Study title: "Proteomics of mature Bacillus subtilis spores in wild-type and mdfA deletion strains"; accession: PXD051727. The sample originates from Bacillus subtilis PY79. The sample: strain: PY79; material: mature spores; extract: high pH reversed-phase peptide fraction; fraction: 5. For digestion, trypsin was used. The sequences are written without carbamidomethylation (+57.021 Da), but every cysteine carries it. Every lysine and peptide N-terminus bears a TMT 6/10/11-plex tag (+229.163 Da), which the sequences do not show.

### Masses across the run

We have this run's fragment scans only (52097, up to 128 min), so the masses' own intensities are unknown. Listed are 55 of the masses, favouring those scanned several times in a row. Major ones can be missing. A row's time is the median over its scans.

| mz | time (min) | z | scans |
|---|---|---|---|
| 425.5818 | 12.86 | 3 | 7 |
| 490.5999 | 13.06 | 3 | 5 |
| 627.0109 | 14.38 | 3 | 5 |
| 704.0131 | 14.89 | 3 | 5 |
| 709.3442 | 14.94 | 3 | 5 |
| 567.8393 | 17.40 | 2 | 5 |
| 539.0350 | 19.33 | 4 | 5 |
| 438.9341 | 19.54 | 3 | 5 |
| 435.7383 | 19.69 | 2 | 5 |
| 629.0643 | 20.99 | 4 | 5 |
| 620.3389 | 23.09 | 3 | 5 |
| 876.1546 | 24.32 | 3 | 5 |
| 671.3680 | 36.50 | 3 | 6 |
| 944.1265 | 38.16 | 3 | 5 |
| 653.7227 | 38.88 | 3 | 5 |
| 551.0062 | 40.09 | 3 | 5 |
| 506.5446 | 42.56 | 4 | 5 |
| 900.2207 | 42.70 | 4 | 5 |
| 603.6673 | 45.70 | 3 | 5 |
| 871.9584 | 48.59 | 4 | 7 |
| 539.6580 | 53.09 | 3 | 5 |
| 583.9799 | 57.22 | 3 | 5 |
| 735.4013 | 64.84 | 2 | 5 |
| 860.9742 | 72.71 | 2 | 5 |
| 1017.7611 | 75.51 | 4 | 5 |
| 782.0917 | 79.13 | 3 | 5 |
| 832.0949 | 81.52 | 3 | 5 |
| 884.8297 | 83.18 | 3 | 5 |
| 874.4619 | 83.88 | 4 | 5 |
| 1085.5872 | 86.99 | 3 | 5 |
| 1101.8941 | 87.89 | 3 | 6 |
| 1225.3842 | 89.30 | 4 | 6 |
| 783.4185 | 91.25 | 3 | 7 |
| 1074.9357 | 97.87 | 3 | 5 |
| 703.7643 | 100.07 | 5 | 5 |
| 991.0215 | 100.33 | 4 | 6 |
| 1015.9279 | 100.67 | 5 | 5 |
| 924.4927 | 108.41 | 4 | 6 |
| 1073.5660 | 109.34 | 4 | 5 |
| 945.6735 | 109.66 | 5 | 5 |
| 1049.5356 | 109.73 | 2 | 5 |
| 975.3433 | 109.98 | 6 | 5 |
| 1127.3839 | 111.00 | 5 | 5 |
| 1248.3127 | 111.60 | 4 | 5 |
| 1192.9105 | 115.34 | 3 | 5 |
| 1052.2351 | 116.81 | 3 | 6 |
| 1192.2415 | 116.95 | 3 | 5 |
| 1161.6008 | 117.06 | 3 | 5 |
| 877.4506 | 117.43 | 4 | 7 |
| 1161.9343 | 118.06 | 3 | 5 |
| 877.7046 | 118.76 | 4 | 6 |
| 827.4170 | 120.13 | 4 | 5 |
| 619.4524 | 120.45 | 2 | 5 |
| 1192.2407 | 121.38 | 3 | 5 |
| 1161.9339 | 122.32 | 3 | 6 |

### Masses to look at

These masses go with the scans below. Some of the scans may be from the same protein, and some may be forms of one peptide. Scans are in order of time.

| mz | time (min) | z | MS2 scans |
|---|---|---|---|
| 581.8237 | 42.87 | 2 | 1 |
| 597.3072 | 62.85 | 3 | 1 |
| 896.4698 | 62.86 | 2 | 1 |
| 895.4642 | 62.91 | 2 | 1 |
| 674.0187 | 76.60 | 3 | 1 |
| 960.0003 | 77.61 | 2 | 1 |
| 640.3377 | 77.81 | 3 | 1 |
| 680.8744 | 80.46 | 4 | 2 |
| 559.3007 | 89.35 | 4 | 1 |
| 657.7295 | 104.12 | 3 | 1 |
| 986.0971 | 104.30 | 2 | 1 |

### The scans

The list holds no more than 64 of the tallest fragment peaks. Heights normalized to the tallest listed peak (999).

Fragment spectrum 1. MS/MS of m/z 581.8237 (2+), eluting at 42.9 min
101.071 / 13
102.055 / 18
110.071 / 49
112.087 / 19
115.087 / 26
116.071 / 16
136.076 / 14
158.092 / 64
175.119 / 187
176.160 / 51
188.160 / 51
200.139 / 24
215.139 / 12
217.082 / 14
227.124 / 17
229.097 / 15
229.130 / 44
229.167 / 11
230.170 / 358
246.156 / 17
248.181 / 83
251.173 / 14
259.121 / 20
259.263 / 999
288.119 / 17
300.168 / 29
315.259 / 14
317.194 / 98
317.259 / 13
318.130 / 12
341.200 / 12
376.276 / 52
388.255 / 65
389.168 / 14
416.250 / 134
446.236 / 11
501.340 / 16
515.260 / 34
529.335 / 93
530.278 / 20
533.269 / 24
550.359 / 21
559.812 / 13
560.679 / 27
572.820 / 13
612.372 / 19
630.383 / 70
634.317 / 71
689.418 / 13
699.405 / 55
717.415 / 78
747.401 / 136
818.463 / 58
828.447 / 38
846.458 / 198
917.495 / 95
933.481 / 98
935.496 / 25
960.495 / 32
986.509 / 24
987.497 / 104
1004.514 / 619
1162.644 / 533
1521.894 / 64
First choice: WITSEAAR (near certain)
Protein: Riboflavin biosynthesis protein RibD (ribD, P17618)
Peak assignments: 102.055: immonium E, 112.087: immonium R-NH3, 158.092: y1-NH3, 175.119: y1, 229.130: y2-NH3, 230.170: tag ion, 246.156: y2, 288.119: internal SEA, 300.168: y3-NH3, 317.194: y3, 318.130: internal TSE, 388.255: a1, 389.168: internal TSEA, 416.250: b1, 446.236: y4, 501.340: a2, 515.260: y5-H2O, 529.335: b2, 533.269: y5, 572.820: parent-H2O^2, 612.372: b3-H2O, 630.383: b3, 634.317: y6, 689.418: a4, 699.405: b4-H2O, 717.415: b4, 747.401: y7, 818.463: a5, 828.447: b5-H2O, 846.458: b5, 917.495: b6, 1162.644: parent

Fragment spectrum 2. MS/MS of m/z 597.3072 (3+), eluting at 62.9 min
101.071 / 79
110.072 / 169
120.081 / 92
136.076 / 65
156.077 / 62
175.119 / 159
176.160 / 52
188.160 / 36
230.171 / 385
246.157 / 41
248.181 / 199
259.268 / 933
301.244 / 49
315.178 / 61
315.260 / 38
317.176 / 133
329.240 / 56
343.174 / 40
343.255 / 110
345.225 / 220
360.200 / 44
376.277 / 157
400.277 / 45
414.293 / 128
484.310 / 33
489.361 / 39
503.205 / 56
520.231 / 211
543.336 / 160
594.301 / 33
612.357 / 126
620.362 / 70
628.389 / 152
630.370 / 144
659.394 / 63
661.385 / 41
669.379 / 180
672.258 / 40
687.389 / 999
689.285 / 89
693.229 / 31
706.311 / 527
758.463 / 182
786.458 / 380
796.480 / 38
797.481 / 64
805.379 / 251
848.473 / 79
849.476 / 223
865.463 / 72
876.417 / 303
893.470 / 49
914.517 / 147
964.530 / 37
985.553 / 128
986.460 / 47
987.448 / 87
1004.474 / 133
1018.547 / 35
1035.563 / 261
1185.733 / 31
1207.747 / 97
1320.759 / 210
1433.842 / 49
First choice: LAESGVQAVWCNAR (very likely)
Protein: Uncharacterized N-acetyltransferase YitI (yitI, O06744)
Peak assignments: 101.071: immonium Q, 175.119: y1, 230.171: tag ion, 246.157: y2, 315.260: a1, 343.174: y3-NH3, 343.255: b1, 360.200: y3, 414.293: b2, 503.205: y4-NH3, 520.231: y4, 543.336: b3, 612.357: b4-H2O, 630.370: b4, 659.394: a5, 669.379: b5-H2O, 687.389: b5, 689.285: y5-NH3, 706.311: y5, 758.463: a6, 786.458: b6, 805.379: y6, 876.417: y7, 914.517: b7, 985.553: b8, 987.448: y8-NH3, 1004.474: y8

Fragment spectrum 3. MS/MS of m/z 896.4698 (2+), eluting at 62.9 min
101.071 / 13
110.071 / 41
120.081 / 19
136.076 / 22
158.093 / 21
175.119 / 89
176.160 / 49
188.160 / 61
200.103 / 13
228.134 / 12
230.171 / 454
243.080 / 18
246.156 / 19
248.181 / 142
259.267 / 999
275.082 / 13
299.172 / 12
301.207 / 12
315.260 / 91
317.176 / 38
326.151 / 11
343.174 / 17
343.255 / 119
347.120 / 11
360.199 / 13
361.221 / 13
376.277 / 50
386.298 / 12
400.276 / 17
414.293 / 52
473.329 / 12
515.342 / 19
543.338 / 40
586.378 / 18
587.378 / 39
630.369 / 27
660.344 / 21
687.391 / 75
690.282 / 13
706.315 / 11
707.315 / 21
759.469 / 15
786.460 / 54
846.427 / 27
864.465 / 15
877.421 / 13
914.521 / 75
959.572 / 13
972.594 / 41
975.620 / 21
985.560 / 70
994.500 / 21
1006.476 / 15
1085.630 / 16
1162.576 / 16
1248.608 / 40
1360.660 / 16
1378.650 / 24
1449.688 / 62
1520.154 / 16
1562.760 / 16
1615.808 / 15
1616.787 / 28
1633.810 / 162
First choice: LAESGVQAVWCNAR with an M+2 precursor (near certain)
Protein: Uncharacterized N-acetyltransferase YitI (yitI, O06744)
Peak assignments: 101.071: immonium Q, 158.093: y1-NH3, 175.119: y1, 230.171: tag ion, 246.156: y2, 299.172: internal VQA, 315.260: a1, 343.174: y3-NH3, 343.255: b1, 360.199: y3, 386.298: a2, 414.293: b2, 515.342: a3, 543.338: b3, 630.369: b4, 687.391: b5, 706.315: y5, 707.315: y5 M+1, 786.460: b6, 914.521: b7, 985.560: b8, 1615.808: b13

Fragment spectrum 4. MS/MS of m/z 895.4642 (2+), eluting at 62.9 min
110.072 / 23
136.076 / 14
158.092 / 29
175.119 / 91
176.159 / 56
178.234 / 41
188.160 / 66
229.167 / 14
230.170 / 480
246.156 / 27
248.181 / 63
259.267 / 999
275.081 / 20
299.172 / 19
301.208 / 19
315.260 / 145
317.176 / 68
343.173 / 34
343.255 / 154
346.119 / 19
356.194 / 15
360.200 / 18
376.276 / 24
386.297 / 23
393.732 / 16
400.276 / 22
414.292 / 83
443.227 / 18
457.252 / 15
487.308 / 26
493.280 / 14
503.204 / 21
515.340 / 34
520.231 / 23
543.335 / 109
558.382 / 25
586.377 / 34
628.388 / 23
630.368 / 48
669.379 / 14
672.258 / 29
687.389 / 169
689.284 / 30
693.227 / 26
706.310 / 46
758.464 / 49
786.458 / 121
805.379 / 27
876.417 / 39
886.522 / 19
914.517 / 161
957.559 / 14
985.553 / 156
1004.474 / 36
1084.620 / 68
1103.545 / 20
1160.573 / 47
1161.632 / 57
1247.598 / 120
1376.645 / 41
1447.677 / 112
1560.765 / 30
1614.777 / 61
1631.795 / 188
The same neutral mass as scan 2, at another charge and at about the same time. The peaks in common include scan 2's y1, y2, y3, y4, y5, y6, y7 and y8.
First choice: LAESGVQAVWCNAR (near certain)
Protein: Uncharacterized N-acetyltransferase YitI (yitI, O06744)
Peak assignments: 158.092: y1-NH3, 175.119: y1, 230.170: tag ion, 246.156: y2, 275.081: internal CN, 299.172: internal VQA, 315.260: a1, 343.173: y3-NH3, 343.255: b1, 346.119: internal CNA, 356.194: internal GVQA, 360.200: y3, 386.297: a2, 414.292: b2, 503.204: y4-NH3, 515.340: a3, 520.231: y4, 543.335: b3, 630.368: b4, 669.379: b5-H2O, 687.389: b5, 689.284: y5-NH3, 706.310: y5, 758.464: a6, 786.458: b6, 805.379: y6, 876.417: y7, 886.522: a7, 914.517: b7, 957.559: a8, 985.553: b8, 1004.474: y8, 1084.620: b9, 1103.545: y9, 1160.573: y10, 1247.598: y11, 1376.645: y12, 1447.677: y13

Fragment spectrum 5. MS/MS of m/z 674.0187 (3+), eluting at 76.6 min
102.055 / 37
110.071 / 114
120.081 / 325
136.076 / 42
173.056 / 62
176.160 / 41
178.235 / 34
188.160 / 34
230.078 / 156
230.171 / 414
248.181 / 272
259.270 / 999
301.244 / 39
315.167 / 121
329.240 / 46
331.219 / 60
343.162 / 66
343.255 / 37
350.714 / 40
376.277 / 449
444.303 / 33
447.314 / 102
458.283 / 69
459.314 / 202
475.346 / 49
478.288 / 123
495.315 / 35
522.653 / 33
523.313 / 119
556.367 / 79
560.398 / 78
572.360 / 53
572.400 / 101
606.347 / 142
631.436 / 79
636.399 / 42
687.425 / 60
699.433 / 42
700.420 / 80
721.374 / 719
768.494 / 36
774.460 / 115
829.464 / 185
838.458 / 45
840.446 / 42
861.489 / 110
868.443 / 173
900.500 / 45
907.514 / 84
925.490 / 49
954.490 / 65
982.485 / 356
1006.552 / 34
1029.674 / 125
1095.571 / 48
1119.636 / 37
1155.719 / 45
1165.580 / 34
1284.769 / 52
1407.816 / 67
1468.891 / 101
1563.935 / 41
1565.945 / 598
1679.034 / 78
First choice: TFQDFNLSSDLM(+15.99)K (near certain)
Protein: DEAD-box ATP-dependent RNA helicase CshA (cshA, P96614)
Peak assignments: 120.081: immonium F, 230.171: tag ion, 315.167: internal NLS, 331.219: b1, 376.277: y1, 459.314: y2-CH4SO, 478.288: b2, 523.313: y2, 572.400: y3-CH4SO, 606.347: b3, 636.399: y3, 687.425: y4-CH4SO, 721.374: b4, 774.460: y5-CH4SO, 838.458: y5, 840.446: a5, 861.489: y6-CH4SO, 868.443: b5, 925.490: y6, 954.490: a6, 982.485: b6, 1095.571: b7, 1165.580: b8-NH3

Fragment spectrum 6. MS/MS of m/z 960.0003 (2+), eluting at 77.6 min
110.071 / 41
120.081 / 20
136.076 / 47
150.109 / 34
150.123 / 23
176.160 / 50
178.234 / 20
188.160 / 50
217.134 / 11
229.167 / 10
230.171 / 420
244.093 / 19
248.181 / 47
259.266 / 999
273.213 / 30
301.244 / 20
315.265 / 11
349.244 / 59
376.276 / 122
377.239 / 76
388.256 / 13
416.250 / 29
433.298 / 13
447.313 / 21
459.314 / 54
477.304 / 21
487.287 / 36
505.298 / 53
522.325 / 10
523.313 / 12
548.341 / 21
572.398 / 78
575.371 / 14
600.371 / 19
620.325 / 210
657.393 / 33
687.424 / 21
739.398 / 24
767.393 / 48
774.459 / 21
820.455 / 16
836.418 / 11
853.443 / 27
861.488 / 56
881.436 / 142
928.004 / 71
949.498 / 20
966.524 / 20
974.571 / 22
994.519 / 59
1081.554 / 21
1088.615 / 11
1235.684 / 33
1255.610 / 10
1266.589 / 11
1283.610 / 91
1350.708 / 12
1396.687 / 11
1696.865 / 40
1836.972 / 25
Compared with scan 5, this peptide measures about 101.05 Da lighter. Recurring here: scan 5's y1 and y2. Moved by the same mass: that scan's b2 to 377.239 (b1 here), b3 to 505.298 (b2 here), b4 to 620.325 (b3 here), b5 to 767.393 (b4 here), b6 to 881.436 (b5 here).
First choice: FQDFNLSSDLM(+15.99)K (near certain)
Protein: DEAD-box ATP-dependent RNA helicase CshA (cshA, P96614)
Peak assignments: 120.081: immonium F, 230.171: tag ion, 349.244: a1, 376.276: y1, 377.239: b1, 459.314: y2-CH4SO, 477.304: a2, 487.287: b2-H2O, 505.298: b2, 523.313: y2, 572.398: y3-CH4SO, 620.325: b3, 687.424: y4-CH4SO, 739.398: a4, 767.393: b4, 774.459: y5-CH4SO, 853.443: a5, 861.488: y6-CH4SO, 881.436: b5, 928.004: parent-CH4SO^2, 966.524: a6, 974.571: y7-CH4SO, 994.519: b6, 1081.554: b7, 1088.615: y8-CH4SO, 1235.684: y9-CH4SO, 1255.610: a9, 1266.589: b9-NH3, 1283.610: b9, 1350.708: y10-CH4SO, 1396.687: b10

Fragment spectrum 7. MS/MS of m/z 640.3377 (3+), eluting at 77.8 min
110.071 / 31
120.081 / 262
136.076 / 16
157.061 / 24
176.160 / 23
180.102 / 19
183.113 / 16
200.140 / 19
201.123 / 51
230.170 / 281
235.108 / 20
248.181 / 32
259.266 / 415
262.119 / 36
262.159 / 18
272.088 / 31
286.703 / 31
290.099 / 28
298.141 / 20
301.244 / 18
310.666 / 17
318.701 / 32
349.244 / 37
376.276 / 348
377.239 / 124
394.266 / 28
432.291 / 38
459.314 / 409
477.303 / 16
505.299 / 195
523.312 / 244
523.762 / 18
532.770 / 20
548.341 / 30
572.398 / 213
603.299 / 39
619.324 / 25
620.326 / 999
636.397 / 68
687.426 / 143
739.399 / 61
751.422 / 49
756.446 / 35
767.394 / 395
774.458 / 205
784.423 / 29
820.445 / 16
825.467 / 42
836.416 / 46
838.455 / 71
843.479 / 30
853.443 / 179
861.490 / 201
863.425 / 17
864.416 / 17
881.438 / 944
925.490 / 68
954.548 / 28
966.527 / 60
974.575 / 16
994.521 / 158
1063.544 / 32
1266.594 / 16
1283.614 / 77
Same neutral mass as scan 6, at another charge and at about the same time. Shared peaks include scan 6's b2, b3, b4, b5, b6, b9, y1 and y2.
First choice: FQDFNLSSDLM(+15.99)K (near certain)
Protein: DEAD-box ATP-dependent RNA helicase CshA (cshA, P96614)
Peak assignments: 120.081: immonium F, 183.113: internal LS-H2O, 201.123: internal LS, 230.170: tag ion, 262.119: internal FN, 262.159: y2^2, 272.088: internal SSD-H2O, 286.703: y3-CH4SO^2, 290.099: internal SSD, 318.701: y3^2, 349.244: a1, 376.276: y1, 377.239: b1, 459.314: y2-CH4SO, 477.303: a2, 505.299: b2, 523.312: y2, 572.398: y3-CH4SO, 603.299: b3-NH3, 620.326: b3, 636.397: y3, 687.426: y4-CH4SO, 739.399: a4, 751.422: y4, 767.394: b4, 774.458: y5-CH4SO, 820.445: y5-H2O, 838.455: y5, 853.443: a5, 861.490: y6-CH4SO, 863.425: b5-H2O, 864.416: b5-NH3, 881.438: b5, 925.490: y6, 966.527: a6, 974.575: y7-CH4SO, 994.521: b6, 1063.544: b7-H2O, 1266.594: b9-NH3, 1283.614: b9

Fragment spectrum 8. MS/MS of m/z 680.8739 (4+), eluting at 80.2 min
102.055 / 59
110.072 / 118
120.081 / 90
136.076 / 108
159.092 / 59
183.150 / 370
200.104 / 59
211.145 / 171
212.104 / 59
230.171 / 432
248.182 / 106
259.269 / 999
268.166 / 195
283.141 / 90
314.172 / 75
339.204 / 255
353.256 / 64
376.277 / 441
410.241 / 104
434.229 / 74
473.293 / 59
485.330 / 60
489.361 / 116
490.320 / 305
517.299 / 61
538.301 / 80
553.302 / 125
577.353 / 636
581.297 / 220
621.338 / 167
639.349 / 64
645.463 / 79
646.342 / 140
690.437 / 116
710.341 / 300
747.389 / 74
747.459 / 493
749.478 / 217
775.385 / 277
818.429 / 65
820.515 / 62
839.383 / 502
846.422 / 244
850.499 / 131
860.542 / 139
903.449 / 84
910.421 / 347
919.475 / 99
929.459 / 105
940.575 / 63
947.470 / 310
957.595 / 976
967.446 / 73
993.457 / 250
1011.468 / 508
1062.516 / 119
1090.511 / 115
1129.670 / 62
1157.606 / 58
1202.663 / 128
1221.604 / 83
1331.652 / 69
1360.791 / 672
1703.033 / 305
First choice: M(+15.99)GFEEATPIQAQTIPLGLSNK with an M+1 precursor (very likely)
Protein: DEAD-box ATP-dependent RNA helicase CshA (cshA, P96614)
Peak assignments: 102.055: immonium E, 120.081: immonium F, 183.150: internal PI-CO, 200.104: internal QA, 211.145: internal PI, 230.171: tag ion, 268.166: internal PLG, 339.204: internal PIQ, 376.277: y1, 410.241: internal PIQA, 434.229: b2, 473.293: y2-NH3, 490.320: y2, 517.299: b3-CH4SO, 538.301: internal PIQAQ, 553.302: a3, 577.353: y3, 581.297: b3, 639.349: internal PIQAQT, 646.342: b4-CH4SO, 690.437: y4, 710.341: b4, 747.459: y5, 775.385: b5-CH4SO, 839.383: b5, 846.422: b6-CH4SO, 860.542: y6, 910.421: b6, 940.575: y7-NH3, 947.470: b7-CH4SO, 957.595: y7, 993.457: b7-H2O, 1011.468: b7, 1090.511: b8-H2O, 1157.606: b9-CH4SO, 1221.604: b9, 1331.652: b10-H2O

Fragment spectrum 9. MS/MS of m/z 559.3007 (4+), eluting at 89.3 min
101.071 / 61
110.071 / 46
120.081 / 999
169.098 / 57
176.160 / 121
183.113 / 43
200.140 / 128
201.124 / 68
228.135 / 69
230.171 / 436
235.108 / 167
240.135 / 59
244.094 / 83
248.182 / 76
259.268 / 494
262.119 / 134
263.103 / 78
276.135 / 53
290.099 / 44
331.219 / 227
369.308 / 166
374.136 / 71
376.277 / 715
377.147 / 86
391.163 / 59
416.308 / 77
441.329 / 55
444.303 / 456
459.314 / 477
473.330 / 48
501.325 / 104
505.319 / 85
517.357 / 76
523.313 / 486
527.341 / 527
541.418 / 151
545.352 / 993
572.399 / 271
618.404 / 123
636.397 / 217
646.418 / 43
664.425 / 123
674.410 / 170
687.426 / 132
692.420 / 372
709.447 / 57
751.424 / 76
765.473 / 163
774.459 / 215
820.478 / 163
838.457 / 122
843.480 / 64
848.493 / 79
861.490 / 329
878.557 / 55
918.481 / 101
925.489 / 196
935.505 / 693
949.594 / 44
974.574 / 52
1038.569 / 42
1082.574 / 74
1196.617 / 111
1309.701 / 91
Against scan 5, this peptide measures about 214.14 Da heavier. Recurring here: that scan's b1, y1, y2, y3, y5 and y6. Moved by the same mass: that scan's b2 to 692.420 (b4 here), b3 to 820.478 (b5 here), b4 to 935.505 (b6 here), b5 to 1082.574 (b7 here), b6 to 1196.617 (b8 here).
First choice: TITFQDFNLSSDLM(+15.99)K (near certain)
Protein: DEAD-box ATP-dependent RNA helicase CshA (cshA, P96614)
Peak assignments: 101.071: immonium Q, 120.081: immonium F, 183.113: internal LS-H2O, 200.140: internal NL-CO, 201.124: internal LS, 228.135: internal NL, 230.171: tag ion, 235.108: internal DF-CO, 244.094: internal QD, 262.119: internal FN, 263.103: internal DF, 276.135: internal FQ, 290.099: internal SSD, 331.219: b1, 376.277: y1, 377.147: internal DFN, 391.163: internal FQD, 416.308: a2, 444.303: b2, 459.314: y2-CH4SO, 517.357: a3, 523.313: y2, 527.341: b3-H2O, 545.352: b3, 572.399: y3-CH4SO, 636.397: y3, 664.425: a4, 674.410: b4-H2O, 687.426: y4-CH4SO, 692.420: b4, 751.424: y4, 774.459: y5-CH4SO, 820.478: b5, 838.457: y5, 861.490: y6-CH4SO, 918.481: b6-NH3, 925.489: y6, 935.505: b6, 974.574: y7-CH4SO, 1038.569: y7, 1082.574: b7, 1196.617: b8, 1309.701: b9

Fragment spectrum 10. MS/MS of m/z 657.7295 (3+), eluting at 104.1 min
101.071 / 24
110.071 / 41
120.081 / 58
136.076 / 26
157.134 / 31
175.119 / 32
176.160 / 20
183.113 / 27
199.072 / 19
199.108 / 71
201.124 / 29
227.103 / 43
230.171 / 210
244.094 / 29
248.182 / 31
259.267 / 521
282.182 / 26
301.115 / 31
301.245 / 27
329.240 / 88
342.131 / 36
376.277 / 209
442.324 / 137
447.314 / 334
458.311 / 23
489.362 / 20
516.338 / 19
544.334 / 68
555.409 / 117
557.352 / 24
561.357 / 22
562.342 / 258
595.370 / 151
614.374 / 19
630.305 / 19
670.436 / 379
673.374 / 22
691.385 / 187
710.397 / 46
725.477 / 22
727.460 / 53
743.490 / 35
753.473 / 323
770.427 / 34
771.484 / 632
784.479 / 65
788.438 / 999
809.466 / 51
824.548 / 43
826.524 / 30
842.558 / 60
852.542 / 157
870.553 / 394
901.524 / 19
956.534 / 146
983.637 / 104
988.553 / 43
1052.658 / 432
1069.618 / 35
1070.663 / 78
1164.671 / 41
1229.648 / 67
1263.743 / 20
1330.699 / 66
First choice: VILDTVLSIPEDAK (near certain)
Protein: Riboflavin biosynthesis protein RibD (ribD, P17618)
Peak assignments: 183.113: internal TV-H2O, 199.108: internal PE-CO, 201.124: internal TV, 227.103: internal PE, 230.171: tag ion, 301.245: a1, 329.240: b1, 342.131: internal PED, 376.277: y1, 442.324: b2, 447.314: y2, 544.334: y3-H2O, 555.409: b3, 562.342: y3, 670.436: b4, 673.374: y4-H2O, 691.385: y4, 743.490: a5, 753.473: b5-H2O, 770.427: y5-H2O, 771.484: b5, 788.438: y5, 842.558: a6, 852.542: b6-H2O, 870.553: b6, 901.524: y6, 983.637: b7, 988.553: y7, 1052.658: b8-H2O, 1070.663: b8

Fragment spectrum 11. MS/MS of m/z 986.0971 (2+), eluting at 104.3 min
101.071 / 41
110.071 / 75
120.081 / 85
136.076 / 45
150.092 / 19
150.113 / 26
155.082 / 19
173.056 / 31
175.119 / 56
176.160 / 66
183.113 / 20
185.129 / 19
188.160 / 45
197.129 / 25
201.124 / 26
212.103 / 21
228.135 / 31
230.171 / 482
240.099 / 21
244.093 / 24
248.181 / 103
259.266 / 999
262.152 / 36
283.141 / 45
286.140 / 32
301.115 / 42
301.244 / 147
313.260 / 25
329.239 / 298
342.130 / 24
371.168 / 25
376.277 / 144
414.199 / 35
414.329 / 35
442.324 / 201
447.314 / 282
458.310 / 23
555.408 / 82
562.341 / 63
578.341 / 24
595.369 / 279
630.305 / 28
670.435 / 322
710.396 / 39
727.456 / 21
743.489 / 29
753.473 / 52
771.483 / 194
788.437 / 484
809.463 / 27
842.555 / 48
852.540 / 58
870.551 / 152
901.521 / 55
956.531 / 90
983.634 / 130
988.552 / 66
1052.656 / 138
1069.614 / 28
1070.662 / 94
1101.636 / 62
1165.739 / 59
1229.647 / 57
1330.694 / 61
The same neutral mass as scan 10, in a different charge state and at about the same time. The peaks in common include scan 10's b7, b8, y1, y2, y3, y5, y6 and y7.
First choice: VILDTVLSIPEDAK (near certain)
Protein: Riboflavin biosynthesis protein RibD (ribD, P17618)
Peak assignments: 183.113: internal TV-H2O, 201.124: internal TV, 230.171: tag ion, 301.244: a1, 329.239: b1, 342.130: internal PED, 376.277: y1, 414.329: a2, 442.324: b2, 447.314: y2, 555.408: b3, 562.341: y3, 670.435: b4, 743.489: a5, 753.473: b5-H2O, 771.483: b5, 788.437: y5, 842.555: a6, 852.540: b6-H2O, 870.551: b6, 901.521: y6, 983.634: b7, 988.552: y7, 1052.656: b8-H2O, 1070.662: b8, 1101.636: y8, 1165.739: b9-H2O

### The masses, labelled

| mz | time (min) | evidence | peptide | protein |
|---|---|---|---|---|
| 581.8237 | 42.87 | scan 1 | WITSEAAR | ribD |
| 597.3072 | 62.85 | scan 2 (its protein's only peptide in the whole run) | LAESGVQAVWCNAR | yitI (rests on one peptide) |
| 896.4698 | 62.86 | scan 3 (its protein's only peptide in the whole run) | LAESGVQAVWCNAR with an M+2 precursor | yitI (rests on one peptide) |
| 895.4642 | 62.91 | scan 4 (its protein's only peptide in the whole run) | LAESGVQAVWCNAR | yitI (rests on one peptide) |
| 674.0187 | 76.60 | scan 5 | TFQDFNLSSDLM(+15.99)K | cshA |
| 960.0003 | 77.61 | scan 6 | FQDFNLSSDLM(+15.99)K | cshA |
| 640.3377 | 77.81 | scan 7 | FQDFNLSSDLM(+15.99)K | cshA |
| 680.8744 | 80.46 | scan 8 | M(+15.99)GFEEATPIQAQTIPLGLSNK with an M+1 precursor | cshA |
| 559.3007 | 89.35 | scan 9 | TITFQDFNLSSDLM(+15.99)K | cshA |
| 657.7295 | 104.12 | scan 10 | VILDTVLSIPEDAK | ribD |
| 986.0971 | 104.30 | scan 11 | VILDTVLSIPEDAK | ribD |

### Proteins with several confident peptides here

- Scans 1, 10 and 11: 2 peptides of Riboflavin biosynthesis protein RibD (ribD, P17618). These scans cover residues 169-176 and 217-230 of its 361 residues.
- Scans 5, 6, 7, 8 and 9: 4 peptides of DEAD-box ATP-dependent RNA helicase CshA (cshA, P96614). These scans cover residues 2-16 and 21-41 of its 494 residues.